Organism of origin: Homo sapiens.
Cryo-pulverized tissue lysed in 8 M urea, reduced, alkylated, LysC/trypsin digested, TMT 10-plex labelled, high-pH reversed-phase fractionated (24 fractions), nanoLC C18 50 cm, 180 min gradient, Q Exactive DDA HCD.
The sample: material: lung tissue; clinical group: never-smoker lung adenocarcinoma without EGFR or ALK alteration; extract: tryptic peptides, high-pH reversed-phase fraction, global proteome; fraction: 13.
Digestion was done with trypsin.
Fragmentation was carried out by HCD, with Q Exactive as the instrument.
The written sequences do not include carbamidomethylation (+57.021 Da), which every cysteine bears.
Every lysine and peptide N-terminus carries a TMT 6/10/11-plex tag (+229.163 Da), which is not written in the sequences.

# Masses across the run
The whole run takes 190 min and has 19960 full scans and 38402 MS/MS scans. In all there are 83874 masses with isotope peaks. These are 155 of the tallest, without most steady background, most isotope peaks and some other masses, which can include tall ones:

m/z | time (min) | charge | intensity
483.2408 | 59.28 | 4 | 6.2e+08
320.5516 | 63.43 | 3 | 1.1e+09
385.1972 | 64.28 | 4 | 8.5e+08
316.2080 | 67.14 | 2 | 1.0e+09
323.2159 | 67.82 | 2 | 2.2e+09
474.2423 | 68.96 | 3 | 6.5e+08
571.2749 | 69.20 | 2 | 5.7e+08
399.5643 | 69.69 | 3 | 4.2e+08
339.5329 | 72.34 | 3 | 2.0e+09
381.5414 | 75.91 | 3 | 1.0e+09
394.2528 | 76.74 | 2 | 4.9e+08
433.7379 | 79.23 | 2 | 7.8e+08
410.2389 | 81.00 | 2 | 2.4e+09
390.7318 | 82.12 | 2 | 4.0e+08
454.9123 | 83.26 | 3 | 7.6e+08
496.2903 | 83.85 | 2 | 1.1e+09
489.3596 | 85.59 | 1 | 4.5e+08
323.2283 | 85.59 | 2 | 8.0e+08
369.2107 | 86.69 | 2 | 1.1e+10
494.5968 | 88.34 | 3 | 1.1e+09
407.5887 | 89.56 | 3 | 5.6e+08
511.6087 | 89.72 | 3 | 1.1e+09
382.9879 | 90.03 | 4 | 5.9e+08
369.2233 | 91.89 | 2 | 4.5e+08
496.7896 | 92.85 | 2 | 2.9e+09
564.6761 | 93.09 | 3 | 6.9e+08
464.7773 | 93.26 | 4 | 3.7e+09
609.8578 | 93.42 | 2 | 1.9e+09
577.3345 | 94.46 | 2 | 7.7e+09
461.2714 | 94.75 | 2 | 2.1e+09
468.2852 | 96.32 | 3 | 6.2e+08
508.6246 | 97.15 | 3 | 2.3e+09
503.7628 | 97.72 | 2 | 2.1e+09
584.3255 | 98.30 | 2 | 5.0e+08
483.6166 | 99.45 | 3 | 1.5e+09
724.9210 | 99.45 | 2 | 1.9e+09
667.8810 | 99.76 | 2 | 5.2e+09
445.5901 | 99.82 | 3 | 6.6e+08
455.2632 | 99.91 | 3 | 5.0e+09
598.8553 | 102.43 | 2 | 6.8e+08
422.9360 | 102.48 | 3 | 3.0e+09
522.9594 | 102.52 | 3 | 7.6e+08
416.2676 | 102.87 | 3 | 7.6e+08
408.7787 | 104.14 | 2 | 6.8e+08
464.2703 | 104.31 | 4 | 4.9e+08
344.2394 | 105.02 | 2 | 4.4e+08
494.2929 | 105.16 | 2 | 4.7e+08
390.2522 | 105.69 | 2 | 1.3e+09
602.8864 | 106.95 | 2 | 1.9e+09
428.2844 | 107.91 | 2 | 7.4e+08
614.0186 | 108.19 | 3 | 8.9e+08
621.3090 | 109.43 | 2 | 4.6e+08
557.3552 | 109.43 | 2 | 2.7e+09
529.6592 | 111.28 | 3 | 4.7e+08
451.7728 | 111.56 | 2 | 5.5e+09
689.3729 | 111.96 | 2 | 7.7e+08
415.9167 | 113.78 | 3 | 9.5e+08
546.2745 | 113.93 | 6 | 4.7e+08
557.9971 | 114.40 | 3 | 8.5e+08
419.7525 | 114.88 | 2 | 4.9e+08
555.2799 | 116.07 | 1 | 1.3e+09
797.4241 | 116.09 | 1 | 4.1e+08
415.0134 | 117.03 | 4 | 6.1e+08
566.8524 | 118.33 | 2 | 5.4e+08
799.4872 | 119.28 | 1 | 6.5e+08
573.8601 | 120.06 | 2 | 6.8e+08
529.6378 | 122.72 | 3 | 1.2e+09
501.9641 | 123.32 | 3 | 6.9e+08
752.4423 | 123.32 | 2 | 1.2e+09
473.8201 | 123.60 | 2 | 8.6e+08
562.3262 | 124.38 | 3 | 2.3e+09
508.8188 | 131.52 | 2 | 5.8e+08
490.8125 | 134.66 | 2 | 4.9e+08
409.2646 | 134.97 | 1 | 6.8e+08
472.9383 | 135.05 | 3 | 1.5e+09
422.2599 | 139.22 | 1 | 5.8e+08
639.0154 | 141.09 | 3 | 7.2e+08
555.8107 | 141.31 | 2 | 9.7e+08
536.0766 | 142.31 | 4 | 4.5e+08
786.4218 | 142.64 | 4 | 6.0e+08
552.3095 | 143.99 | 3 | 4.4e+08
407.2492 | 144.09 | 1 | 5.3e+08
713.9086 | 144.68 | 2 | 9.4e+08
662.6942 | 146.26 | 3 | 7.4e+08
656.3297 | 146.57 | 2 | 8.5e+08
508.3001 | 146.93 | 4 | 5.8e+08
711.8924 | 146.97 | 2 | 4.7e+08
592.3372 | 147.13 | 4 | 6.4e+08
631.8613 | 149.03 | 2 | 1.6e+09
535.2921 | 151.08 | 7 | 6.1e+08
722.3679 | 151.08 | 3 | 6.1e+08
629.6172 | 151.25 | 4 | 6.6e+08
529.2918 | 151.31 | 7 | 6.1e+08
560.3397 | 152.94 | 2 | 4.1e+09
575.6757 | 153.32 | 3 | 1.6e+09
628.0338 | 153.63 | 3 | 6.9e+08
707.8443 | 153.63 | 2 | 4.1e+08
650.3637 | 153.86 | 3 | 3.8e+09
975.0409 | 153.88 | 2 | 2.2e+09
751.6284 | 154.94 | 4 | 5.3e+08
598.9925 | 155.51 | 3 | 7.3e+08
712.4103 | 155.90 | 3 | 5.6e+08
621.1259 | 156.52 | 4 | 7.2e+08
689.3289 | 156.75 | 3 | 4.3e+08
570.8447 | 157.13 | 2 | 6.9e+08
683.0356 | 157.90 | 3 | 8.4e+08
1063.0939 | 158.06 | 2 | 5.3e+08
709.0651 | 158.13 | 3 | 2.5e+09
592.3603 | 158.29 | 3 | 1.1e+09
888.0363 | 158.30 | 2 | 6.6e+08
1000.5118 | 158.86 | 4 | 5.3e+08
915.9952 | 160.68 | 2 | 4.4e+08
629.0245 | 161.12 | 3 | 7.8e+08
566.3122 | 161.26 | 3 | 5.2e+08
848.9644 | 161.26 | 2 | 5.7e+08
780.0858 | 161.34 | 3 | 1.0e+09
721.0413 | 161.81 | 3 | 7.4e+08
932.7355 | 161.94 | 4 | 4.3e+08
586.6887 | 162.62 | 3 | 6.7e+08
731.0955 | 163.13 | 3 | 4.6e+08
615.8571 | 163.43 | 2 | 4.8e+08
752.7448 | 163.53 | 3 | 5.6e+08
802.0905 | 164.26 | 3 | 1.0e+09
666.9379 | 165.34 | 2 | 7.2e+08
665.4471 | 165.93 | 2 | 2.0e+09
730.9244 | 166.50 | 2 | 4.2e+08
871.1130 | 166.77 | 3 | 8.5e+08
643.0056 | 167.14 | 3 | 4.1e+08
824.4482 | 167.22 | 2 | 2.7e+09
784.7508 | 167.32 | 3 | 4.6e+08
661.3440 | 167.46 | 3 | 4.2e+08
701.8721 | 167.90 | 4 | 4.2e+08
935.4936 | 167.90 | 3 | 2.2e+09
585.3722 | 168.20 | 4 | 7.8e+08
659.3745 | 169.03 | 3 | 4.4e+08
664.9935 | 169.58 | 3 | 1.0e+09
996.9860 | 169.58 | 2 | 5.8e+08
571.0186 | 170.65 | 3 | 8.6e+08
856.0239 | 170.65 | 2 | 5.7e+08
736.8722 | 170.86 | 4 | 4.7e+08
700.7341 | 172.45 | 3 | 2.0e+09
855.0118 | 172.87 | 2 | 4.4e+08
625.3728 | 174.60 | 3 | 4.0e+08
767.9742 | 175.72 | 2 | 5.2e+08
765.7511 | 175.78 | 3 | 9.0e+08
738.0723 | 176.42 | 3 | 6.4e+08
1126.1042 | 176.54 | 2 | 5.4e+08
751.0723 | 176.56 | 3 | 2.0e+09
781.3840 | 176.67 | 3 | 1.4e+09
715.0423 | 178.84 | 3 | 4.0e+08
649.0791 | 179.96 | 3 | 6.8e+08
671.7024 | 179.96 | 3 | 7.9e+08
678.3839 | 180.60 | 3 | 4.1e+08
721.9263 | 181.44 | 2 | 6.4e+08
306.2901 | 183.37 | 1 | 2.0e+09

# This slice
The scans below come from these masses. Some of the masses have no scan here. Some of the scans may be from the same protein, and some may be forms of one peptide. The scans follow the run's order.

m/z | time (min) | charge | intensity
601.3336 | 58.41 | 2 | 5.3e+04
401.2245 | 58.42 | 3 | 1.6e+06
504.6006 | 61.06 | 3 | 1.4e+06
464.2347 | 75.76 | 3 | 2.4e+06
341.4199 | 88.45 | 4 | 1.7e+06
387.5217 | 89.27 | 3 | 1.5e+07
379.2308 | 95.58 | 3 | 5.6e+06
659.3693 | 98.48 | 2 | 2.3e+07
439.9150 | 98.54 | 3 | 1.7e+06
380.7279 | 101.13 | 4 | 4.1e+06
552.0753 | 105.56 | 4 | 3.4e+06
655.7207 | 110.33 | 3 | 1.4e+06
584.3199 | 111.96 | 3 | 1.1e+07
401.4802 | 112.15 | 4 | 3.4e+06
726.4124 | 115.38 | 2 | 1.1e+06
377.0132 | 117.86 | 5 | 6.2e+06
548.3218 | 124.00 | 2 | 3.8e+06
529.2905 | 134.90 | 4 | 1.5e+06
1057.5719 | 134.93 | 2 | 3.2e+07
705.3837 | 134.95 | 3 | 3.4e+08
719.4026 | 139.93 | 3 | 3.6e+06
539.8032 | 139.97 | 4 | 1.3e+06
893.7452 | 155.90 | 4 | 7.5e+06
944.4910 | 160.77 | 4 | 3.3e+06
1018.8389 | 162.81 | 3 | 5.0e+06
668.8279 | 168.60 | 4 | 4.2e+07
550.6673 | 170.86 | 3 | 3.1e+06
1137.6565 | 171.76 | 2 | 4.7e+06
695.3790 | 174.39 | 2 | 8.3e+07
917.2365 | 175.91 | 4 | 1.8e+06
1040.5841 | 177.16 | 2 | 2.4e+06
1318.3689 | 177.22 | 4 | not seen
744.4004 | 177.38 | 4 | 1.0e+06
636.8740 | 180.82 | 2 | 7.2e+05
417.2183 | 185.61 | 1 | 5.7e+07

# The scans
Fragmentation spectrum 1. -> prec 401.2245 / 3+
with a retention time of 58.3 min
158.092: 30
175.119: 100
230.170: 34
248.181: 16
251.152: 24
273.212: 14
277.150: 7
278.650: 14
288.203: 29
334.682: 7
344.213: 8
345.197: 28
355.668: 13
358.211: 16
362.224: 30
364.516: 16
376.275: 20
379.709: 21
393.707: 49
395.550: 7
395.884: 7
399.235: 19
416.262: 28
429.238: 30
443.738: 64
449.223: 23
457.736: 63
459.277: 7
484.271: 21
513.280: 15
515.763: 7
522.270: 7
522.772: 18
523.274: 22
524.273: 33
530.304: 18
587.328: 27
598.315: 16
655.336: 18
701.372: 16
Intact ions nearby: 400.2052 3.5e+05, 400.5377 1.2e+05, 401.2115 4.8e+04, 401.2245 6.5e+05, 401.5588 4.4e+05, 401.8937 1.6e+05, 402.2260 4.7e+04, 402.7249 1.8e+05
Sequences that fit:
  DRNGNQLR (prob. 99%)
From: Rho guanine nucleotide exchange factor 2 (ARHGEF2, Q92974)
Identified fragments: 175.119 y1, 288.203 y2, 416.262 y3, 530.304 y4, 587.328 y5, 701.372 y6, 429.238 y7++, 345.197 b1, 251.152 b2++, 393.707 b5++, 457.736 b6++, 158.092 y1-NH3, 399.235 y3-NH3, 513.280 y4-NH3, 484.271 b2-NH3, 598.315 b3-NH3, 655.336 b4-NH3, 449.223 b6-NH3++, 395.550 precursor-NH3+++, 230.170 tag ion, 395.884 precursor-NH3+++ iso1

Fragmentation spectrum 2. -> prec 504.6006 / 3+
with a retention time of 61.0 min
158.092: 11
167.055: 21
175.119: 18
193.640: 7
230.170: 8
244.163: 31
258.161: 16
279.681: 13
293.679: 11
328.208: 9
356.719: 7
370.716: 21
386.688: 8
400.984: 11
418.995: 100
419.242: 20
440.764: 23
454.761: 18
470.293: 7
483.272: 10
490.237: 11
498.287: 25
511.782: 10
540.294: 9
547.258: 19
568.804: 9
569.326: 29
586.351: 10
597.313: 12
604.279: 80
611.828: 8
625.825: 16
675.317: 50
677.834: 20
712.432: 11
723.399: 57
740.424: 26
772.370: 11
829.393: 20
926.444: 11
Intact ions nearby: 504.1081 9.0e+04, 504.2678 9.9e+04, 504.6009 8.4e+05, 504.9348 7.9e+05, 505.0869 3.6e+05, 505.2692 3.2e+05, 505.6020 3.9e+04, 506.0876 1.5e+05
Sequences that fit:
  REAPGPAGGGGGGSR (prob. 99%)
From: Telomerase RNA component interacting RNase (TRIR, Q9BQ61)
Identified fragments: 175.119 y1, 490.237 y6, 547.258 y7, 604.279 y8, 675.317 y9, 772.370 y10, 386.688 y10++, 829.393 y11, 926.444 y12, 193.640 b1++, 258.161 b2++, 586.351 b3, 293.679 b3++, 740.424 b5, 370.716 b5++, 419.242 b6++, 454.761 b7++, 483.272 b8++, 511.782 b9++, 540.294 b10++, 568.804 b11++, 597.313 b12++, 625.825 b13++, 158.092 y1-NH3, 498.287 b2-NH3, 569.326 b3-NH3, 723.399 b5-NH3, 712.432 a5, 230.170 tag ion

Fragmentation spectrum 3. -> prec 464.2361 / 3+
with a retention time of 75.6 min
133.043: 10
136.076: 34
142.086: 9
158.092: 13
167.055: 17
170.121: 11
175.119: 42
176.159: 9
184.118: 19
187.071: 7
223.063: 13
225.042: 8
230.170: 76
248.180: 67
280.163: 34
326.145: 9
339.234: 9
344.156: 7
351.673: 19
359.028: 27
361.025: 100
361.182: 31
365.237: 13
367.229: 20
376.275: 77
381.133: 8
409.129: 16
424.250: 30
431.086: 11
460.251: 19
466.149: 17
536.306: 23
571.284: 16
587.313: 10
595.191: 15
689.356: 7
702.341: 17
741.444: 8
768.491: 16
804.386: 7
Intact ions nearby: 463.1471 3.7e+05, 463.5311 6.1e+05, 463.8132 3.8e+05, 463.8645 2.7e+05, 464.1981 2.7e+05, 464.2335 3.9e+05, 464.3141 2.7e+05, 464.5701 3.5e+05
Sequences that fit:
  HGYDTQVGER (prob. 99%)
From: Iron-sulfur clusters transporter ABCB7, mitochondrial (ABCB7, O75027)
Identified fragments: 175.119 y1, 361.182 y3, 460.251 y4, 689.356 y6, 804.386 y7, 367.229 b1, 184.118 b1++, 424.250 b2, 587.313 b3, 702.341 b4, 351.673 b4++, 158.092 y1-NH3, 344.156 y3-NH3, 571.284 y5-NH3, 339.234 a1, 136.076 Imm-Y, 230.170 tag ion

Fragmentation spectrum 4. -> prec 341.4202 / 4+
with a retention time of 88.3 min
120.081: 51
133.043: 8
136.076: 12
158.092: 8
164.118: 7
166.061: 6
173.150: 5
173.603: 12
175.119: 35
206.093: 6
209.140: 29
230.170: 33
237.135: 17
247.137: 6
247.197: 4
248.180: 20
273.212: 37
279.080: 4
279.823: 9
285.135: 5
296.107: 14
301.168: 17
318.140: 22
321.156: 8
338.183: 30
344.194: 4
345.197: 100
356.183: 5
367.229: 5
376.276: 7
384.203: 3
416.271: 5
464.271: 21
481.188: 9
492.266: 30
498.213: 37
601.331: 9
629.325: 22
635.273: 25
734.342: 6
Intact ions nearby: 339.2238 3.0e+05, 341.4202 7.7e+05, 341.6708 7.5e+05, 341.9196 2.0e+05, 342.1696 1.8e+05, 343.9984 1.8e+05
Sequences that fit:
  DFHVHCYR (prob. 99%)
From: Lipoma-preferred partner (LPP, Q93052)
Identified fragments: 175.119 y1, 338.183 y2, 498.213 y3, 635.273 y4, 318.140 y4++, 734.342 y5, 345.197 b1, 492.266 b2, 629.325 b3, 158.092 y1-NH3, 321.156 y2-NH3, 481.188 y3-NH3, 464.271 a2, 601.331 a3, 209.140 HV-CO internal, 237.135 HV internal, 285.135 FH internal, 384.203 FHV internal, 120.081 Imm-F, 133.043 Imm-C(cam), 136.076 Imm-Y, 230.170 tag ion

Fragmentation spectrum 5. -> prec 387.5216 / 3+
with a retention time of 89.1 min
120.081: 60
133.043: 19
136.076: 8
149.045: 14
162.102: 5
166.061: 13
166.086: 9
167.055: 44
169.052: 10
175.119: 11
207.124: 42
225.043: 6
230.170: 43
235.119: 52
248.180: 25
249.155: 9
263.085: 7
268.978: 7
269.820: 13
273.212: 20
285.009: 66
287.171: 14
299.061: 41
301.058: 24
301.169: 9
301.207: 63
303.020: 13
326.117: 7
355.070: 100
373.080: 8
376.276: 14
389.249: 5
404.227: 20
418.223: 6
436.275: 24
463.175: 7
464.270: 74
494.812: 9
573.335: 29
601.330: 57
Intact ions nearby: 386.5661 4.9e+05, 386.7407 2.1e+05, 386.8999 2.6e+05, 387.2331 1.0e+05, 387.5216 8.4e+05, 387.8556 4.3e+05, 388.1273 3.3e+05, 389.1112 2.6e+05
Sequences that fit:
  AYHPHCF (prob. 98%)
From: Lipoma-preferred partner (LPP, Q93052) (or a close relative)
Identified fragments: 166.086 y1, 326.117 y2, 463.175 y3, 301.207 b1, 464.270 b2, 601.330 b3, 301.169 b3++, 418.223 b5++, 273.212 a1, 436.275 a2, 573.335 a3, 120.081 Imm-F, 133.043 Imm-C(cam), 136.076 Imm-Y, 230.170 tag ion

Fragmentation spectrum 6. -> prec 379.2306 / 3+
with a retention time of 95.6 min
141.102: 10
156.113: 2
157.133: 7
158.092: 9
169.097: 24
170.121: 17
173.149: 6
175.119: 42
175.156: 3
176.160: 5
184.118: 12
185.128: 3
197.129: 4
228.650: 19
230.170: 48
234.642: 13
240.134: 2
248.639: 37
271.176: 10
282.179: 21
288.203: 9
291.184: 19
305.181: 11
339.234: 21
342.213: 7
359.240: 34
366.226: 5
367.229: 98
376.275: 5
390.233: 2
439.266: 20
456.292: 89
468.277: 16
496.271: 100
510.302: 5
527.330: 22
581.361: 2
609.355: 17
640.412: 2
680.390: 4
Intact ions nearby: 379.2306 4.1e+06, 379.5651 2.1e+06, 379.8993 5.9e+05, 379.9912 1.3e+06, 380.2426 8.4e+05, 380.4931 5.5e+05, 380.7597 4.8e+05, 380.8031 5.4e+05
Sequences that fit:
  HELAPALR (prob. 99%)
From: FH1/FH2 domain-containing protein 1 (FHOD1, Q9Y613)
Identified fragments: 175.119 y1, 288.203 y2, 359.240 y3, 456.292 y4, 228.650 y4++, 527.330 y5, 640.412 y6, 367.229 b1, 184.118 b1++, 496.271 b2, 248.639 b2++, 609.355 b3, 305.181 b3++, 680.390 b4, 158.092 y1-NH3, 271.176 y2-NH3, 342.213 y3-NH3, 439.266 y4-NH3, 510.302 y5-NH3, 339.234 a1, 468.277 a2, 581.361 a3, 141.102 AP-CO internal, 157.133 LA-CO internal, 169.097 AP internal, 185.128 LA internal, 240.134 APA internal, 282.179 LAP internal, 230.170 tag ion

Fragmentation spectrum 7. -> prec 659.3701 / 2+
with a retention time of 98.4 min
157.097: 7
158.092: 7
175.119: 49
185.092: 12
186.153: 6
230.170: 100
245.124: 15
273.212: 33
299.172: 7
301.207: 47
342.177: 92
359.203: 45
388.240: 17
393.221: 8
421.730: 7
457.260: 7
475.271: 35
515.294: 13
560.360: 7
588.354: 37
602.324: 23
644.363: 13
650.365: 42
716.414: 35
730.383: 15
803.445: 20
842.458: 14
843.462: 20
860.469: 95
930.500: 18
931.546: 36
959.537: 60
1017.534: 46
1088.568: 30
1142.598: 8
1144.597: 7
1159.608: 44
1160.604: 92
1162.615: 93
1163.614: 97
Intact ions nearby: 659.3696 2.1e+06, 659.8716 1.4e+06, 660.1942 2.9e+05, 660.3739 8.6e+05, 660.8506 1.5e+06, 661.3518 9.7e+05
Sequences that fit:
  ASSLQSGVPSR (prob. 99%)
From: Immunoglobulin kappa variable 1D-12 (IGKV1D-12, P01611) (or a close relative)
Identified fragments: 175.119 y1, 359.203 y3, 515.294 y5, 602.324 y6, 730.383 y7, 843.462 y8, 930.500 y9, 1017.534 y10, 301.207 b1, 388.240 b2, 475.271 b3, 588.354 b4, 716.414 b5, 803.445 b6, 860.469 b7, 959.537 b8, 158.092 y1-NH3, 245.124 y2-NH3, 342.177 y3-NH3, 457.260 b3-H2O, 842.458 b7-H2O, 273.212 a1, 560.360 a4, 931.546 a8, 650.365 precursor-H2O++, 157.097 GV internal, 185.092 PS internal, 230.170 tag ion

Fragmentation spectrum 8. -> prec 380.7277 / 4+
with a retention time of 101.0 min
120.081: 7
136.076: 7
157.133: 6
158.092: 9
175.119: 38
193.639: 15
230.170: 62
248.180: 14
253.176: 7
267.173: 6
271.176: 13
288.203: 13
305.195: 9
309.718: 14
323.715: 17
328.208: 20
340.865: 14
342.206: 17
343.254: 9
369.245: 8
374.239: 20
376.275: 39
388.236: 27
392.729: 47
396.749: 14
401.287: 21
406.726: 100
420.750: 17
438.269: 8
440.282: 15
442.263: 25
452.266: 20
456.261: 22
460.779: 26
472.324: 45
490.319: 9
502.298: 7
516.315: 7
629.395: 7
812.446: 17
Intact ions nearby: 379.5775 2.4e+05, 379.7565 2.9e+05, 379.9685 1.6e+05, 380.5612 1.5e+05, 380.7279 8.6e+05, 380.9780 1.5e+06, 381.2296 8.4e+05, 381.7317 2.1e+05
Sequences that fit:
  RAPEEVHALLR (prob. 99%)
From: Protein C-mannosyl-transferase DPY19L3 (DPY19L3, Q6ZPD9)
Identified fragments: 175.119 y1, 288.203 y2, 401.287 y3, 472.324 y4, 305.195 y5++, 193.639 b1++, 342.206 b4++, 812.446 b5, 406.726 b5++, 456.261 b6++, 158.092 y1-NH3, 271.176 y2-NH3, 440.282 b2-NH3, 230.170 tag ion

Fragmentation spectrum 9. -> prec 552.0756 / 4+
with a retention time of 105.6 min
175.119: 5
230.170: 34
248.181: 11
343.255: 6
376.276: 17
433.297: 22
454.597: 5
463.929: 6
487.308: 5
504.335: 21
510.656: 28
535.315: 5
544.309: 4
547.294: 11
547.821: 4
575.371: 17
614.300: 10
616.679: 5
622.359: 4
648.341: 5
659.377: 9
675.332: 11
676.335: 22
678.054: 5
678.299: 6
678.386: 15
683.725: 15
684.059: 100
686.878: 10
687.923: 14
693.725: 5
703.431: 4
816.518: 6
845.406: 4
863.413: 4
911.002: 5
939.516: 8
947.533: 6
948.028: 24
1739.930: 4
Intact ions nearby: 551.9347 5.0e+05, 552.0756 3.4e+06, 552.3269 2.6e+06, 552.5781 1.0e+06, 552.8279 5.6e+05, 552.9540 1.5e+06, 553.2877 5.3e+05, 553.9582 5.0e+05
Sequences that fit:
  STEEARKELQAAGK (prob. 99%)
From: Glucose-6-phosphate isomerase (GPI, P06744)
Identified fragments: 376.276 y1, 433.297 y2, 504.335 y3, 575.371 y4, 703.431 y5, 816.518 y6, 510.656 y10+++, 547.294 b3, 676.335 b4, 463.929 b8+++, 544.309 b10+++, 487.308 y3-NH3, 622.359 b7-NH3++, 686.878 b8-NH3++, 648.341 a4, 547.821 precursor-NH3++++, 230.170 tag ion

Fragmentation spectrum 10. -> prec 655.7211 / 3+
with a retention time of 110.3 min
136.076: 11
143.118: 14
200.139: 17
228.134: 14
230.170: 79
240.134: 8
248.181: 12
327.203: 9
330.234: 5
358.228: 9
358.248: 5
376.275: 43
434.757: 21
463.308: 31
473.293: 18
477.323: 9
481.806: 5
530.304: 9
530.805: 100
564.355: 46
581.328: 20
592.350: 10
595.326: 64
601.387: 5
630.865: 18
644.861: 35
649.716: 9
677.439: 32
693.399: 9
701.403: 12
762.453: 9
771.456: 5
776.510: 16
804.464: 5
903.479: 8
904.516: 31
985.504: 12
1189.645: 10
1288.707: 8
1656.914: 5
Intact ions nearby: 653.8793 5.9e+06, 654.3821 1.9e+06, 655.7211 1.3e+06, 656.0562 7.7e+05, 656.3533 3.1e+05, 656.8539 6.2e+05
Sequences that fit:
  QKTEDEVLTSK (prob. 99%)
From: Telomerase RNA component interacting RNase (TRIR, Q9BQ61)
Identified fragments: 376.275 y1, 463.308 y2, 564.355 y3, 677.439 y4, 776.510 y5, 804.464 y10++, 358.228 b1, 358.248 b2++, 473.293 b4++, 530.805 b5++, 1189.645 b6, 595.326 b6++, 1288.707 b7, 644.861 b7++, 701.403 b8++, 330.234 a1, 649.716 precursor-H2O+++, 230.170 tag ion

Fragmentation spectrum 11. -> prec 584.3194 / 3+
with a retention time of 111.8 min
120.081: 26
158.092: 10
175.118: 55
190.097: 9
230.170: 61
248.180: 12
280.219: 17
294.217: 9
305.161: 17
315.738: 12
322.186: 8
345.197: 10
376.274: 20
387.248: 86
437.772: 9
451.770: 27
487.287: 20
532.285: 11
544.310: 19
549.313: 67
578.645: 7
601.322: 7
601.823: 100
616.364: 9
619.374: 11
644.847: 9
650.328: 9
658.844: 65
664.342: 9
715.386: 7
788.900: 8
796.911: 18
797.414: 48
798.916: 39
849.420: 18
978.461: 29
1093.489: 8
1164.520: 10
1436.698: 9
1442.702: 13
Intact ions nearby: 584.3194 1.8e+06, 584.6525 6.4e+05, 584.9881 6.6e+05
Sequences that fit:
  KADEANDNLFR (prob. 99%)
From: Interferon-induced protein with tetratricopeptide repeats 2 (IFIT2, P09913)
Identified fragments: 175.118 y1, 322.186 y2, 549.313 y4, 664.342 y5, 849.420 y7, 978.461 y8, 1093.489 y9, 1164.520 y10, 294.217 b1++, 387.248 b3++, 451.770 b4++, 487.287 b5++, 544.310 b6++, 601.823 b7++, 658.844 b8++, 715.386 b9++, 158.092 y1-NH3, 305.161 y2-NH3, 532.285 y4-NH3, 650.328 b8-NH3++, 578.645 precursor-NH3+++, 120.081 Imm-F, 230.170 tag ion

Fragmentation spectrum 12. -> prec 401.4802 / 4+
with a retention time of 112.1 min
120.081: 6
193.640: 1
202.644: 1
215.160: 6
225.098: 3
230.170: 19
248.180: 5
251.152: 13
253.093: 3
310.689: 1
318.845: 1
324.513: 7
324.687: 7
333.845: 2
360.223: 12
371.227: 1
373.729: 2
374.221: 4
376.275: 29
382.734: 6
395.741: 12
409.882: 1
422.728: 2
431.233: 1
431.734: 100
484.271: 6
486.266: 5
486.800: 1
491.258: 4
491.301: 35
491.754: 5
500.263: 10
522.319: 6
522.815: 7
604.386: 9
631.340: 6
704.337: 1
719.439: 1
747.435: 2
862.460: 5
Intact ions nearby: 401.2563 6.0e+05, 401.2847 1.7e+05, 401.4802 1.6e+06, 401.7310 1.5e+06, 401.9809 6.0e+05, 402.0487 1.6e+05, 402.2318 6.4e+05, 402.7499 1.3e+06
Sequences that fit:
  RDFVDHLDK (prob. 99%)
From: Beta-arrestin-2 (ARRB2, P32121)
Identified fragments: 376.275 y1, 491.301 y2, 604.386 y3, 371.227 y4++, 193.640 b1++, 251.152 b2++, 324.687 b3++, 747.435 b4, 374.221 b4++, 862.460 b5, 431.734 b5++, 500.263 b6++, 333.845 b6+++, 409.882 b8+++, 484.271 b2-NH3, 631.340 b3-NH3, 422.728 b5-H2O++, 491.258 b6-H2O++, 491.754 b6-NH3++, 719.439 a4, 225.098 DH-CO internal, 253.093 DH internal, 120.081 Imm-F, 230.170 tag ion

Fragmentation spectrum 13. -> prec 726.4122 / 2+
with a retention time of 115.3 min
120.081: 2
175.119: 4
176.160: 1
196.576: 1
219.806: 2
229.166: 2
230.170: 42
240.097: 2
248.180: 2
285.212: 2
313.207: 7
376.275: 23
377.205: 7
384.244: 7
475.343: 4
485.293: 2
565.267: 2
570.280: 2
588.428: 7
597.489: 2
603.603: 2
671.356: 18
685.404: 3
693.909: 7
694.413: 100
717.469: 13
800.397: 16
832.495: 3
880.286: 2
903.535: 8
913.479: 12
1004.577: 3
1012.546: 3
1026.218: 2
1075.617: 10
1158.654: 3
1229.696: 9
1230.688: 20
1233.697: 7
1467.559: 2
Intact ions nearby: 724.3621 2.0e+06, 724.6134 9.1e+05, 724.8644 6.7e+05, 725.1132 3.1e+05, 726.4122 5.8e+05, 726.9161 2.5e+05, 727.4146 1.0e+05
Sequences that fit:
  M[Oxidation]ATADEIVK (prob. 99%)
From: Triokinase/FMN cyclase (TKFC, Q3LXA3)
Identified fragments: 376.275 y1, 475.343 y2, 588.428 y3, 717.469 y4, 832.495 y5, 903.535 y6, 1004.577 y7, 1075.617 y8, 377.205 b1, 384.244 b2-CH4SO, 485.293 b3-CH4SO, 671.356 b5-CH4SO, 800.397 b6-CH4SO, 913.479 b7-CH4SO, 1012.546 b8-CH4SO, 694.413 precursor-CH4SO++, 230.170 tag ion

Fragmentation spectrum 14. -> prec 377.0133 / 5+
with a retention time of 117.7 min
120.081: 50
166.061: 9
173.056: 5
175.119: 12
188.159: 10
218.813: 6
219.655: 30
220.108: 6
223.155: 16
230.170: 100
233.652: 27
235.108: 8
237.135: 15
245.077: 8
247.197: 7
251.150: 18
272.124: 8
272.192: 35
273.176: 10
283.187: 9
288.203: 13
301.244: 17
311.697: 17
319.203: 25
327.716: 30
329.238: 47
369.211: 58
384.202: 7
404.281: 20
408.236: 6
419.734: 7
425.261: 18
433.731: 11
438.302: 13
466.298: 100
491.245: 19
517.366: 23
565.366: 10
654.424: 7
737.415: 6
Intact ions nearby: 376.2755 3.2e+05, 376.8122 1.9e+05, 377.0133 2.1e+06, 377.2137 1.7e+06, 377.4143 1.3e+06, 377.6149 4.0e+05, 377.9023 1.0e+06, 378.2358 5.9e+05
Sequences that fit: not identified

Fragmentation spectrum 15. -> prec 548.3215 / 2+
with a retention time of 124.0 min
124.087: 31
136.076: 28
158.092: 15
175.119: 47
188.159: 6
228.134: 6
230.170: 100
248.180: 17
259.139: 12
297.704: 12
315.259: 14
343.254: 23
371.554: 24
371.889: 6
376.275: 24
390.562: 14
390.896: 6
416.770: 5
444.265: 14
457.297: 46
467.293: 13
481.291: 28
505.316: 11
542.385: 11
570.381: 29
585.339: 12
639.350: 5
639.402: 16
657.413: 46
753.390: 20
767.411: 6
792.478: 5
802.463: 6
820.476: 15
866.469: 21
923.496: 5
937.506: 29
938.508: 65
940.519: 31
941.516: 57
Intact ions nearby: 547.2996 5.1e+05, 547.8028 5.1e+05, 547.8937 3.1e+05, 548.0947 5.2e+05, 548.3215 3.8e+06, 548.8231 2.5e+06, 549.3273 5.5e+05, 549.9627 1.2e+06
Sequences that fit:
  LNISYTR (prob. 99%)
From: Methylcrotonoyl-CoA carboxylase subunit alpha, mitochondrial (MCCC1, Q96RQ3)
Identified fragments: 175.119 y1, 639.350 y5, 753.390 y6, 343.254 b1, 457.297 b2, 570.381 b3, 657.413 b4, 820.476 b5, 158.092 y1-NH3, 259.139 y2-NH3, 639.402 b4-H2O, 802.463 b5-H2O, 315.259 a1, 542.385 a3, 792.478 a5, 136.076 Imm-Y, 230.170 tag ion

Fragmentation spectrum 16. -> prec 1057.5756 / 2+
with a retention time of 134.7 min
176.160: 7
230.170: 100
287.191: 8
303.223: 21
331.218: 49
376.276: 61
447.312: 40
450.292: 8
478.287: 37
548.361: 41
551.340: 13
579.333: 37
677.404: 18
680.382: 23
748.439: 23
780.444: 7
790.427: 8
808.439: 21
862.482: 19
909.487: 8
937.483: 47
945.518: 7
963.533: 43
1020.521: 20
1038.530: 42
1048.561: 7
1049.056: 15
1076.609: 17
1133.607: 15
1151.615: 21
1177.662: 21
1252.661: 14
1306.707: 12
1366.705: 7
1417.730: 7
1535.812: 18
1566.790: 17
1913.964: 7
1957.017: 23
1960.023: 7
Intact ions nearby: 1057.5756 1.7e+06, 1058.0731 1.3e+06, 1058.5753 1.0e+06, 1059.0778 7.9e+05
Sequences that fit:
  TFTTQETITNAETAK (prob. 99%)
From: Glucose-6-phosphate isomerase (GPI, P06744)
Identified fragments: 376.276 y1, 447.312 y2, 548.361 y3, 677.404 y4, 748.439 y5, 862.482 y6, 963.533 y7, 1076.609 y8, 1177.662 y9, 1306.707 y10, 1535.812 y12, 331.218 b1, 478.287 b2, 579.333 b3, 680.382 b4, 808.439 b5, 937.483 b6, 1038.530 b7, 1151.615 b8, 1252.661 b9, 1366.705 b10, 1566.790 b12, 945.518 y7-H2O, 1417.730 y11-NH3, 790.427 b5-H2O, 1020.521 b7-H2O, 1133.607 b8-H2O, 303.223 a1, 450.292 a2, 551.340 a3, 780.444 a5, 909.487 a6, 1048.561 precursor-H2O++, 1049.056 precursor-NH3++, 230.170 tag ion

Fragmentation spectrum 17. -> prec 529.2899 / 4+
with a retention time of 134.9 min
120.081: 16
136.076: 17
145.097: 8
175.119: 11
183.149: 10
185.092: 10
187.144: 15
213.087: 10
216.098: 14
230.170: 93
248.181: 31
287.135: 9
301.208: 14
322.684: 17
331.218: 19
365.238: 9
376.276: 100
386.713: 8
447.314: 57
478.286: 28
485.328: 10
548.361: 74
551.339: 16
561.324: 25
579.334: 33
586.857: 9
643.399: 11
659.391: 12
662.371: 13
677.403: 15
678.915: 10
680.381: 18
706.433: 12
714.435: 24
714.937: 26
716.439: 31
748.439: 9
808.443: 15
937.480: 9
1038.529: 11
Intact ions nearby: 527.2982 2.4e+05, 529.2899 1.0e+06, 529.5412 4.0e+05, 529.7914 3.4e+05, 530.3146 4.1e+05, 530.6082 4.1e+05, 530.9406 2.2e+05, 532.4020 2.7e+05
The same neutral mass as scan 16, at another charge and at about the same time. Recurring here: scan 16's b5, b6, b7, y1, y2, y3, y4 and y5.
Sequences that fit:
  TFTTQETITNAETAK (prob. 99%)
From: Glucose-6-phosphate isomerase (GPI, P06744)
Identified fragments: 376.276 y1, 447.314 y2, 548.361 y3, 677.403 y4, 748.439 y5, 331.218 b1, 478.286 b2, 579.334 b3, 680.381 b4, 808.443 b5, 937.480 b6, 1038.529 b7, 659.391 y4-H2O, 561.324 b3-H2O, 662.371 b4-H2O, 551.339 a3, 216.098 TN internal, 287.135 TNA internal, 120.081 Imm-F, 230.170 tag ion

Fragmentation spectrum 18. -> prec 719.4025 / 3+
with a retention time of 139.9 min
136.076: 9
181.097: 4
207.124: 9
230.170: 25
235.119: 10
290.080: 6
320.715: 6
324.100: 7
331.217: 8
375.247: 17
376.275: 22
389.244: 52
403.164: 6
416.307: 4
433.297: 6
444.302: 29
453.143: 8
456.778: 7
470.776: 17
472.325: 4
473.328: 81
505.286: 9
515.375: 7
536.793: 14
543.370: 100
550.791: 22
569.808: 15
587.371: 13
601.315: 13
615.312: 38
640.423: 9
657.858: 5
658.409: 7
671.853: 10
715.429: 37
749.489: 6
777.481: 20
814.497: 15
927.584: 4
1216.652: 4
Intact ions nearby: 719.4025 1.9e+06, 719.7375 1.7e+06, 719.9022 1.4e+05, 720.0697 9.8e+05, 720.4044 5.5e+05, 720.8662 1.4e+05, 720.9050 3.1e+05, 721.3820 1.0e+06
Sequences that fit:
  TLVPHYCELVGANPK (prob. 99%)
From: N-terminal kinase-like protein (SCYL1, Q96KG9)
Identified fragments: 376.275 y1, 473.328 y2, 587.371 y3, 658.409 y4, 715.429 y5, 814.497 y6, 927.584 y7, 1216.652 y9, 331.217 b1, 444.302 b2, 543.370 b3, 640.423 b4, 777.481 b5, 389.244 b5++, 470.776 b6++, 550.791 b7++, 615.312 b8++, 671.853 b9++, 416.307 a2, 515.375 a3, 749.489 a5, 207.124 PH-CO internal, 235.119 PH internal, 290.080 CE internal, 324.100 YC internal, 403.164 CEL internal, 453.143 YCE internal, 136.076 Imm-Y, 230.170 tag ion

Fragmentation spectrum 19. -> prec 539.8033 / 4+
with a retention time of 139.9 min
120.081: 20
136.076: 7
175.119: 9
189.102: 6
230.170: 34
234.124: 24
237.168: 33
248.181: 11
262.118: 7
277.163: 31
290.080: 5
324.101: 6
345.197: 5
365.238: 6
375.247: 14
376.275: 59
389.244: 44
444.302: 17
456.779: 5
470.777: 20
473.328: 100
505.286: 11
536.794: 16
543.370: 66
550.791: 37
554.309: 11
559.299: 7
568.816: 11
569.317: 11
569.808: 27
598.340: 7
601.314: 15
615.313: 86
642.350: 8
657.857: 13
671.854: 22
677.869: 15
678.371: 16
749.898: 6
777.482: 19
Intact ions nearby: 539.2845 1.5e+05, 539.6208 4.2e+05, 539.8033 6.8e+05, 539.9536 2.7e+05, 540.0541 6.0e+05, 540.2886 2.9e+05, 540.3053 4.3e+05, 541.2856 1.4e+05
Same neutral mass as scan 18, in a different charge state and at about the same time. Shared peaks include that scan's b5, b5++, b6++, b7++, b8++, b9++, y1 and y2.
Sequences that fit:
  TLVPHYCELVGANPK (prob. 99%)
From: N-terminal kinase-like protein (SCYL1, Q96KG9)
Identified fragments: 376.275 y1, 473.328 y2, 237.168 y2++, 444.302 b2, 543.370 b3, 777.482 b5, 389.244 b5++, 470.777 b6++, 550.791 b7++, 615.313 b8++, 671.854 b9++, 749.898 b11++, 290.080 CE internal, 324.101 YC internal, 136.076 Imm-Y, 230.170 tag ion

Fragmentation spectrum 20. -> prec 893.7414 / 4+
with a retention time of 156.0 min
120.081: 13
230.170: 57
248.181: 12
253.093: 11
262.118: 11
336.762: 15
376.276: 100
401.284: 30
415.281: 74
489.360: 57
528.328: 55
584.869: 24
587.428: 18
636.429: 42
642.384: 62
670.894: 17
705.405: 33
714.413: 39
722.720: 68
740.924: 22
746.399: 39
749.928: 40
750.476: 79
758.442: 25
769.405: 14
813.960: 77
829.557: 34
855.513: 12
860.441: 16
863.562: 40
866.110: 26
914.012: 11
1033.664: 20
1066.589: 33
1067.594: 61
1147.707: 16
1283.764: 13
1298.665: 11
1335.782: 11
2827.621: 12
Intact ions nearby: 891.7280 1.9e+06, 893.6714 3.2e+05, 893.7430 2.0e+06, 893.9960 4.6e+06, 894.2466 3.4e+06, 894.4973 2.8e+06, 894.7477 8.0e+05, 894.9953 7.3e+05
Sequences that fit:
  KIEPELDGSAQVTSHDASTNGLINFIK (prob. 99%)
From: Glucose-6-phosphate isomerase (GPI, P06744)
Identified fragments: 376.276 y1, 489.360 y2, 636.429 y3, 750.476 y4, 863.562 y5, 1033.664 y7, 1147.707 y8, 1335.782 y10, 587.428 b1, 829.557 b3, 415.281 b3++, 528.328 b5++, 584.869 b6++, 1283.764 b7, 642.384 b7++, 670.894 b8++, 714.413 b9++, 749.928 b10++, 813.960 b11++, 914.012 b13++, 722.720 b16+++, 746.399 b17+++, 1298.665 b21++, 866.110 b21+++, 705.405 b9-H2O++, 740.924 b10-H2O++, 253.093 HD internal, 262.118 NF internal, 120.081 Imm-F, 230.170 tag ion

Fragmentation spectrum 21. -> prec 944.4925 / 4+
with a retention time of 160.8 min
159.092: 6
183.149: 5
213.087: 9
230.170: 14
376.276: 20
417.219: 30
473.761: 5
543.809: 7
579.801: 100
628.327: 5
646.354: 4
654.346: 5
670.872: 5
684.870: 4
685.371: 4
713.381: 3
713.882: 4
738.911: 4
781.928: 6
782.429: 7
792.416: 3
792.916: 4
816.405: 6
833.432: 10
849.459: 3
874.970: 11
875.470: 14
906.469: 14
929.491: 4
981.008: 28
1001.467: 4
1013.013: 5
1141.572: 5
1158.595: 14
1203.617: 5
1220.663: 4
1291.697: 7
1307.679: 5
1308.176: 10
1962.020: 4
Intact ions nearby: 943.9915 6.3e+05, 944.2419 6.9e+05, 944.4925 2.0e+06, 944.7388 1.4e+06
Sequences that fit:
  STSRGDLPDPIGTGLDPDWSAIAATQCRLDK with an M+3 precursor (prob. 90%)
From: Inositol 1,4,5-trisphosphate-gated calcium channel ITPR3 (ITPR3, Q14573)
Identified fragments: 376.276 y1, 1220.663 y8, 1291.697 y9, 646.354 y9++, 781.928 y12++, 874.970 y13++, 981.008 y15++, 654.346 y15+++, 1307.679 y22++, 833.432 b6, 417.219 b6++, 473.761 b7++, 1158.595 b9, 579.801 b9++, 628.327 b10++, 684.870 b11++, 713.381 b12++, 792.416 b14++, 906.469 b16++, 816.405 b6-NH3, 929.491 b7-NH3, 1141.572 b9-NH3, 213.087 PD internal, 159.092 Imm-W, 230.170 tag ion, 685.371 b11++ iso1, 713.882 b12++ iso1, 782.429 y12++ iso1, 792.916 b14++ iso1, 875.470 y13++ iso1, 1308.176 y22++ iso1

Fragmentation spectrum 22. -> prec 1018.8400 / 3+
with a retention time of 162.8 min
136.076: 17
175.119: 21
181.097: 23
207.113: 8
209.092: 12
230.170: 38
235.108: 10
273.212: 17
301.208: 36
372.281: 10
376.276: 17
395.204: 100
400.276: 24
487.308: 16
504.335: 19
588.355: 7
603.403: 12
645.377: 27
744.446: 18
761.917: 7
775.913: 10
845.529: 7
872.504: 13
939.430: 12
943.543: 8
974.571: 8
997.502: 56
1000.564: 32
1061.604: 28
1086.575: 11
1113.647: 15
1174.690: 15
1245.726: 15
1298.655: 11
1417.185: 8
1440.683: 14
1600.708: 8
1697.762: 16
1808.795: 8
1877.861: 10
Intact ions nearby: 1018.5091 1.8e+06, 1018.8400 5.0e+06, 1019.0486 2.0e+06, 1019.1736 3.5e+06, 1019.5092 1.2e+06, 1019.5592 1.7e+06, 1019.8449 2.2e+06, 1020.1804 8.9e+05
Sequences that fit:
  AVSTGVQAGIPM[Oxidation]PCFTTALSFYDGYR (prob. 90%)
From: 6-phosphogluconate dehydrogenase, decarboxylating (PGD, P52209)
Identified fragments: 175.119 y1, 395.204 y3, 1440.683 y12, 1600.708 y13, 1697.762 y14, 301.208 b1, 400.276 b2, 487.308 b3, 588.355 b4, 645.377 b5, 744.446 b6, 872.504 b7, 943.543 b8, 1000.564 b9, 1113.647 b10, 1877.861 y16-CH4SO, 273.212 a1, 372.281 a2, 997.502 precursor-CH4SO+++, 207.113 SF-CO internal, 235.108 SF internal, 136.076 Imm-Y, 230.170 tag ion

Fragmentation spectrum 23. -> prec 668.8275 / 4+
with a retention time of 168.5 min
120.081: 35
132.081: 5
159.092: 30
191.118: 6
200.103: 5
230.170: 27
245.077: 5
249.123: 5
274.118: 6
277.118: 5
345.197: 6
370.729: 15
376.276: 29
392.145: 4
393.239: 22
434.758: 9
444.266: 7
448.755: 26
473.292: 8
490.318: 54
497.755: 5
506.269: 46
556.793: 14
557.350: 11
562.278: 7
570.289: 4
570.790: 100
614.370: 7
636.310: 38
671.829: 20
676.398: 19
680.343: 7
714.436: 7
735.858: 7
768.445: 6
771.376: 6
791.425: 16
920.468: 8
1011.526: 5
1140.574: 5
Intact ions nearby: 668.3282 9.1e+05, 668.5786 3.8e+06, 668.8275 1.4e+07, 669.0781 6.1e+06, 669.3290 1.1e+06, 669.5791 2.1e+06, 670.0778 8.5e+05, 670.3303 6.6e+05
Sequences that fit:
  DVLGM[Oxidation]AQDEMAQAFEDWNK (prob. 70%)
  DVLGMAQDEM[Oxidation]AQAFEDWNK (prob. 15%)
From: 6-phosphogluconate dehydrogenase, decarboxylating (PGD, P52209)
Identified fragments (best match): 376.276 y1, 490.318 y2, 676.398 y3, 791.425 y4, 920.468 y5, 345.197 b1, 444.266 b2, 557.350 b3, 614.370 b4, 473.292 y2-NH3, 768.445 b6-CH4SO, 1011.526 b8-CH4SO, 1140.574 b9-CH4SO, 392.145 FED internal, 120.081 Imm-F, 159.092 Imm-W, 230.170 tag ion

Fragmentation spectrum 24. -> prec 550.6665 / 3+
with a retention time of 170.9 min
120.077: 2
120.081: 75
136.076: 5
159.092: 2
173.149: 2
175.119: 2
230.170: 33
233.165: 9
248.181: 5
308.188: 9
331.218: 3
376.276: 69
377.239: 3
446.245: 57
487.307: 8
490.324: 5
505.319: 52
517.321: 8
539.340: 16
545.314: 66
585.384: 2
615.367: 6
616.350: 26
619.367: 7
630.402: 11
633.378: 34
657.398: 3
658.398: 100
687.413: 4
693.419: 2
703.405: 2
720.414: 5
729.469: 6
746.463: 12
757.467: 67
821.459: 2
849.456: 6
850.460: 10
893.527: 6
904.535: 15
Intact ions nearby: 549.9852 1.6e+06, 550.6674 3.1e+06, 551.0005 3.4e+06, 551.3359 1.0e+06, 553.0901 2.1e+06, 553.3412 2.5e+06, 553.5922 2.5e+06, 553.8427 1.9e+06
Sequences that fit:
  TDVLVFLQEK (prob. 99%)
From: Rho guanine nucleotide exchange factor 2 (ARHGEF2, Q92974)
Identified fragments: 376.276 y1, 505.319 y2, 633.378 y3, 746.463 y4, 893.527 y5, 331.218 b1, 446.245 b2, 545.314 b3, 658.398 b4, 757.467 b5, 904.535 b6, 487.307 y2-H2O, 615.367 y3-H2O, 616.350 y3-NH3, 308.188 y3-H2O++, 517.321 a3, 630.402 a4, 729.469 a5, 120.081 Imm-F, 230.170 tag ion

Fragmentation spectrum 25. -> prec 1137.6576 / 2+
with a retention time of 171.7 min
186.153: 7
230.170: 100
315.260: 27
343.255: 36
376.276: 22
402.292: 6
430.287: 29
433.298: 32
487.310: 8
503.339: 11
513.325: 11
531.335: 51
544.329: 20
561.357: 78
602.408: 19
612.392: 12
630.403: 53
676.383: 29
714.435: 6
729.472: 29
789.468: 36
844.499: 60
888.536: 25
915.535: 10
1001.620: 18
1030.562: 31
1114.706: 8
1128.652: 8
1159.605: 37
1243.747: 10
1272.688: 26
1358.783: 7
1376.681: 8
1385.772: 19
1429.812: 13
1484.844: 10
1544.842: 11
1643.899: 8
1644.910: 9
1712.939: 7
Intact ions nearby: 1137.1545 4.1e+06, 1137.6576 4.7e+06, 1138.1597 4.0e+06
Sequences that fit:
  LSTVVDADEIIVLDQGK with an M+1 precursor (prob. 99%)
From: Iron-sulfur clusters transporter ABCB7, mitochondrial (ABCB7, O75027)
Identified fragments: 376.276 y1, 433.298 y2, 561.357 y3, 676.383 y4, 789.468 y5, 888.536 y6, 1001.620 y7, 1114.706 y8, 1243.747 y9, 1358.783 y10, 1429.812 y11, 1544.842 y12, 1643.899 y13, 343.255 b1, 430.287 b2, 531.335 b3, 630.403 b4, 729.472 b5, 844.499 b6, 915.535 b7, 1030.562 b8, 1159.605 b9, 1272.688 b10, 1385.772 b11, 1484.844 b12, 1712.939 b14, 544.329 y3-NH3, 513.325 b3-H2O, 612.392 b4-H2O, 315.260 a1, 402.292 a2, 503.339 a3, 602.408 a4, 1128.652 precursor-NH3++, 230.170 tag ion, 1644.910 y13 iso1

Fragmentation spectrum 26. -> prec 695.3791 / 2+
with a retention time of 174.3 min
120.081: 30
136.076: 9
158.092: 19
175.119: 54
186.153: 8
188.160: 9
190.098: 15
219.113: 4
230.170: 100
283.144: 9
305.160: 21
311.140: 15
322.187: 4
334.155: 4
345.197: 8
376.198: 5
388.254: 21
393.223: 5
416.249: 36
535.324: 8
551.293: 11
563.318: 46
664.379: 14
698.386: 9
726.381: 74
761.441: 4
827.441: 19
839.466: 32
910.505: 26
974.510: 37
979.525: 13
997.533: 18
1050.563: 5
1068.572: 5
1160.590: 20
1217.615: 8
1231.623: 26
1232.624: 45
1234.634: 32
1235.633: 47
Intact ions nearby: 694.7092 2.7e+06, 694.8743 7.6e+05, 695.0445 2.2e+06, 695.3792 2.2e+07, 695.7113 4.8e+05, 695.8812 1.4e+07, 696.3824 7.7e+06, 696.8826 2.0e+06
Sequences that fit:
  WFYIASAFR (prob. 99%)
From: Alpha-1-acid glycoprotein 2 (ORM2, P19652) (or a close relative)
Identified fragments: 175.119 y1, 322.187 y2, 393.223 y3, 551.293 y5, 664.379 y6, 827.441 y7, 974.510 y8, 416.249 b1, 563.318 b2, 726.381 b3, 839.466 b4, 910.505 b5, 997.533 b6, 1068.572 b7, 158.092 y1-NH3, 305.160 y2-NH3, 376.198 y3-NH3, 979.525 b6-H2O, 1050.563 b7-H2O, 388.254 a1, 535.324 a2, 698.386 a3, 219.113 AF internal, 283.144 FY-CO internal, 311.140 FY internal, 120.081 Imm-F, 136.076 Imm-Y, 230.170 tag ion

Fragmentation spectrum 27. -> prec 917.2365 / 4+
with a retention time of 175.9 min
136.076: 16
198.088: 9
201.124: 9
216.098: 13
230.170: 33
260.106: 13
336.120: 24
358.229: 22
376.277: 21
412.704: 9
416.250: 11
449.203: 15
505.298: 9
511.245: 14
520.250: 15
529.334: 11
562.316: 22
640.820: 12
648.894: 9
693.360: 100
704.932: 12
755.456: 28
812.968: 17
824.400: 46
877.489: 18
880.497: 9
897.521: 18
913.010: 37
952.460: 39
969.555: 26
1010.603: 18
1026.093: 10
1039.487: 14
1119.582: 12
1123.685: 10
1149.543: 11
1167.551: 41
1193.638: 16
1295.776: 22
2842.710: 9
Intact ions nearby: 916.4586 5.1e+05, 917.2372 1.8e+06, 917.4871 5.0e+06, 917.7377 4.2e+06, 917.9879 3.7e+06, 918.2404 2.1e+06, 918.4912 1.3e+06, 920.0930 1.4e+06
Sequences that fit:
  QFGMMQSQIGYDILAEDTITALLHNNRK (prob. 99%)
From: Inositol 1,4,5-trisphosphate-gated calcium channel ITPR3 (ITPR3, Q14573)
Identified fragments: 376.277 y1, 897.521 y5, 1010.603 y6, 1123.685 y7, 1295.776 y9, 704.932 y10++, 755.456 y11++, 812.968 y12++, 877.489 y13++, 913.010 y14++, 969.555 y15++, 1026.093 y16++, 1193.638 y19++, 358.229 b1, 505.298 b2, 562.316 b3, 693.360 b4, 824.400 b5, 952.460 b6, 1039.487 b7, 1167.551 b8, 880.497 y5-NH3, 1149.543 b8-H2O, 198.088 QS-H2O internal, 216.098 QS internal, 260.106 MQ internal, 336.120 GYD internal, 449.203 IGYD internal, 136.076 Imm-Y, 230.170 tag ion

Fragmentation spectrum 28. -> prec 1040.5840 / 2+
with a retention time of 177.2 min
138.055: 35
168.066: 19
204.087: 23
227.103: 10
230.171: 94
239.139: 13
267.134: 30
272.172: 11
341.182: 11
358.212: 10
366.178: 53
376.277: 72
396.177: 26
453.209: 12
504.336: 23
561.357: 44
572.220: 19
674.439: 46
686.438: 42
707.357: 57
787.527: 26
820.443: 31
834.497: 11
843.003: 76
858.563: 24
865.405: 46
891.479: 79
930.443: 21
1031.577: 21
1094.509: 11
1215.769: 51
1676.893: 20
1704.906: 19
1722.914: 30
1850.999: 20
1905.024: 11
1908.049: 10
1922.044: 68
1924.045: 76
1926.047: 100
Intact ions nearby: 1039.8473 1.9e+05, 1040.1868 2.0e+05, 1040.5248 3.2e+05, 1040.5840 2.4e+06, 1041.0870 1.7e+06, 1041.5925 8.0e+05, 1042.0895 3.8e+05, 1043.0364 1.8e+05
Sequences that fit: not identified

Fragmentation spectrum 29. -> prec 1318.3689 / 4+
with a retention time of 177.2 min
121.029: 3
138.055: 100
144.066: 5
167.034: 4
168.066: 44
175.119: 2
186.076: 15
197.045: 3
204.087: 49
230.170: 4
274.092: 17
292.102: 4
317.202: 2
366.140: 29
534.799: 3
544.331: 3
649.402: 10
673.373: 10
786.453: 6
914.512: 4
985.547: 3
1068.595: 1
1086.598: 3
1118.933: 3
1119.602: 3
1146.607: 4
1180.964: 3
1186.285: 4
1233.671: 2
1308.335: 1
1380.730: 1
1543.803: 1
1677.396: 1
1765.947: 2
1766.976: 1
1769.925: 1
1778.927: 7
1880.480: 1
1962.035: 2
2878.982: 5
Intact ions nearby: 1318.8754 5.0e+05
Sequences that fit:
  SVQEIQATFFYFTPNKTEDTIFLR, glycosylated (about 1915 Da of glycan, composition uncertain), taking the precursor as the M+2 isotope peak (prob. 90%)
From: Alpha-1-acid glycoprotein 2 (ORM2, P19652) (or a close relative)
Identified fragments: 175.119 y1, 649.402 y5, 317.202 b1, 544.331 b3, 673.373 b4, 786.453 b5, 914.512 b6, 985.547 b7, 1086.598 b8, 1233.671 b9, 1380.730 b10, 1543.803 b11, 1068.595 b8-H2O, 138.055 HexNAc fragment, 144.066 HexNAc fragment, 168.066 HexNAc-2H2O, 186.076 HexNAc-H2O, 204.087 HexNAc, 366.140 HexHexNAc, 1186.285 Y1+++, 1677.396 Y0++, 1778.927 Y1++, 1880.480 Y2++, 230.170 tag ion

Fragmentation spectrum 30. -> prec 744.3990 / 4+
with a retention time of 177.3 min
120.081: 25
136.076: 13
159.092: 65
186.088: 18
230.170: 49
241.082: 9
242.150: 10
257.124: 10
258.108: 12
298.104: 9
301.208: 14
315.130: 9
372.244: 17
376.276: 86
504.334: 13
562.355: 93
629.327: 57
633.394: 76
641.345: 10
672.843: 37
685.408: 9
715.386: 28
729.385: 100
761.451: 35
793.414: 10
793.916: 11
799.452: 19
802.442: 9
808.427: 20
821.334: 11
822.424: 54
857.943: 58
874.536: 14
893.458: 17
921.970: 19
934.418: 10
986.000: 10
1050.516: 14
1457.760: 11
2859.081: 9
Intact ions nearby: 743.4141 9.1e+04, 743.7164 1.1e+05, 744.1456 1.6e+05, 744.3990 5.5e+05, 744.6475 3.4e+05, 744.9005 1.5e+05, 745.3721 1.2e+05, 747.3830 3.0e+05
Sequences that fit:
  AAPGDRTMLDSLWAAGQELQAWK with an M+1 precursor (prob. 99%)
From: Triokinase/FMN cyclase (TKFC, Q3LXA3)
Identified fragments: 376.276 y1, 562.355 y2, 633.394 y3, 761.451 y4, 874.536 y5, 301.208 b1, 372.244 b2, 641.345 b5, 629.327 b10++, 672.843 b11++, 1457.760 b12, 729.385 b12++, 822.424 b13++, 857.943 b14++, 893.458 b15++, 921.970 b16++, 986.000 b17++, 1050.516 b18++, 186.088 GQ internal, 242.150 LQ internal, 257.124 AGQ internal, 258.108 QE internal, 315.130 GQE internal, 159.092 Imm-W, 230.170 tag ion

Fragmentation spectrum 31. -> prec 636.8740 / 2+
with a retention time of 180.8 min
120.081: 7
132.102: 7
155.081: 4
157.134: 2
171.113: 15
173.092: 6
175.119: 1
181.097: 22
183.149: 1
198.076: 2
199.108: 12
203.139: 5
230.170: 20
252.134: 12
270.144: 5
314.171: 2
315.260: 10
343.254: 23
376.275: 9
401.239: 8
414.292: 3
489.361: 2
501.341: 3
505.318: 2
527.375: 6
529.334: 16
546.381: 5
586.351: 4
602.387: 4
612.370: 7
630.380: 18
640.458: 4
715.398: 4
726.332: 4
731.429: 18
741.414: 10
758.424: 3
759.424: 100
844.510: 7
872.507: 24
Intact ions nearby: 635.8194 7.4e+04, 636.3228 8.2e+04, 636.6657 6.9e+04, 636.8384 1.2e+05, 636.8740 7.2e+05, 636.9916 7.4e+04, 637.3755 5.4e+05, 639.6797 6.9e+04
Sequences that fit:
  LWTEIPTAI (prob. 99%)
From: Inositol 1,4,5-trisphosphate-gated calcium channel ITPR3 (ITPR3, Q14573)
Identified fragments: 132.102 y1, 203.139 y2, 401.239 y4, 343.254 b1, 529.334 b2, 630.380 b3, 759.424 b4, 872.507 b5, 612.370 b3-H2O, 741.414 b4-H2O, 315.260 a1, 501.341 a2, 602.387 a3, 731.429 a4, 844.510 a5, 155.081 TA-H2O internal, 171.113 PT-CO internal, 173.092 TA internal, 181.097 PT-H2O internal, 199.108 PT internal, 252.134 PTA-H2O internal, 270.144 PTA internal, 230.170 tag ion

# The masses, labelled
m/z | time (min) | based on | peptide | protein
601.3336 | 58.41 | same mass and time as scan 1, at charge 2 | DRNGNQLR | ARHGEF2
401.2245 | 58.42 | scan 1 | DRNGNQLR | ARHGEF2
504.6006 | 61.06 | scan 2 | REAPGPAGGGGGGSR | TRIR
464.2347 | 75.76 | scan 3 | HGYDTQVGER | ABCB7
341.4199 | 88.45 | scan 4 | DFHVHCYR | LPP
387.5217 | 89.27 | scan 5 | AYHPHCF | LPP (or a close relative)
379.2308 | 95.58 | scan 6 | HELAPALR | FHOD1
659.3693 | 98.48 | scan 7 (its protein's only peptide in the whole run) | ASSLQSGVPSR | IGKV1D-12 (or a close relative) (rests on one peptide)
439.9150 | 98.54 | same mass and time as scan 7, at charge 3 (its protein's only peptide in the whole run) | ASSLQSGVPSR | IGKV1D-12 (or a close relative) (rests on one peptide)
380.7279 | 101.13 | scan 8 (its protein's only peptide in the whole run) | RAPEEVHALLR | DPY19L3 (rests on one peptide)
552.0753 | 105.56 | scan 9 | STEEARKELQAAGK | GPI
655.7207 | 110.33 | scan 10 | QKTEDEVLTSK | TRIR
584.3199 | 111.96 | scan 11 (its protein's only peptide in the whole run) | KADEANDNLFR | IFIT2 (rests on one peptide)
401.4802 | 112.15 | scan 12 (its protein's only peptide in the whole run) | RDFVDHLDK | ARRB2 (rests on one peptide)
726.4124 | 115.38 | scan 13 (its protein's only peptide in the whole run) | M[Oxidation]ATADEIVK | TKFC (rests on one peptide)
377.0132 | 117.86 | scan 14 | unknown | -
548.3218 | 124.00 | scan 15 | LNISYTR | MCCC1
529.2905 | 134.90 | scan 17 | TFTTQETITNAETAK | GPI
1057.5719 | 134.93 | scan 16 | TFTTQETITNAETAK | GPI
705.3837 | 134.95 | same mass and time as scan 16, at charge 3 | TFTTQETITNAETAK | GPI
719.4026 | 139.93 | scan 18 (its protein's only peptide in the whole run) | TLVPHYCELVGANPK | SCYL1 (rests on one peptide)
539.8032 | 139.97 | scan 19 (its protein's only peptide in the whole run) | TLVPHYCELVGANPK | SCYL1 (rests on one peptide)
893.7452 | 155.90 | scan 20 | KIEPELDGSAQVTSHDASTNGLINFIK | GPI
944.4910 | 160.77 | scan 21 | STSRGDLPDPIGTGLDPDWSAIAATQCRLDK with an M+3 precursor | ITPR3
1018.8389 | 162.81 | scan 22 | AVSTGVQAGIPM[Oxidation]PCFTTALSFYDGYR | PGD
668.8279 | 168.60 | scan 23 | DVLGM[Oxidation]AQDEMAQAFEDWNK (site uncertain) | PGD
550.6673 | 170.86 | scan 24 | TDVLVFLQEK | ARHGEF2
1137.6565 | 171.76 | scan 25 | LSTVVDADEIIVLDQGK with an M+1 precursor | ABCB7
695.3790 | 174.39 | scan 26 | WFYIASAFR | ORM2 (or a close relative)
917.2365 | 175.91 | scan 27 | QFGMMQSQIGYDILAEDTITALLHNNRK | ITPR3
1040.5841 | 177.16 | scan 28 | unknown | -
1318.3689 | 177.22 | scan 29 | SVQEIQATFFYFTPNKTEDTIFLR carrying about 1915 Da of N-glycan of unsettled composition, taking the precursor as the M+2 isotope peak | ORM2 (or a close relative)
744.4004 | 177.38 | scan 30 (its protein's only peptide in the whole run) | AAPGDRTMLDSLWAAGQELQAWK with an M+1 precursor | TKFC (rests on one peptide)
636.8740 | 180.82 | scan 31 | LWTEIPTAI | ITPR3
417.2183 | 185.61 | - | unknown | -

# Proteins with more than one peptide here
- Scans 1 and 24: 2 peptides of Rho guanine nucleotide exchange factor 2 (ARHGEF2, Q92974). These scans cover residues 497-506 and 725-732 of its 986 residues.
- Scans 2 and 10: 2 peptides of Telomerase RNA component interacting RNase (TRIR, Q9BQ61). These scans cover residues 13-27 and 136-146 of its 176 residues.
- Scans 3 and 25: 2 peptides of Iron-sulfur clusters transporter ABCB7, mitochondrial (ABCB7, O75027). These scans cover residues 596-605 and 667-683 of its 752 residues.
- Scans 4 and 5: 2 peptides of Lipoma-preferred partner (LPP, Q93052). These scans cover residues 494-500 and 561-568 of its 612 residues. 1 of the peptides could also come from a close relative.
- Scans 9, 16, 17 and 20: 3 peptides of Glucose-6-phosphate isomerase (GPI, P06744). These scans cover residues 212-226, 441-454 and 524-550 of its 558 residues.
- Scans 13 and 30: 2 peptides of Triokinase/FMN cyclase (TKFC, Q3LXA3). These scans cover residues 231-239 and 488-510 of its 575 residues.
- Scans 21, 27 and 31: 3 peptides of Inositol 1,4,5-trisphosphate-gated calcium channel ITPR3 (ITPR3, Q14573). These scans cover residues 577-604, 802-810 and 1700-1730 of its 2671 residues.
- Scans 22 and 23: 2 peptides of 6-phosphogluconate dehydrogenase, decarboxylating (PGD, P52209). These scans cover residues 207-225 and 409-434 of its 483 residues.
- Scans 26 and 29: 2 peptides of Alpha-1-acid glycoprotein 2 (ORM2, P19652). These scans cover residues 43-51 and 58-81 of its 201 residues. Each could also come from a close relative.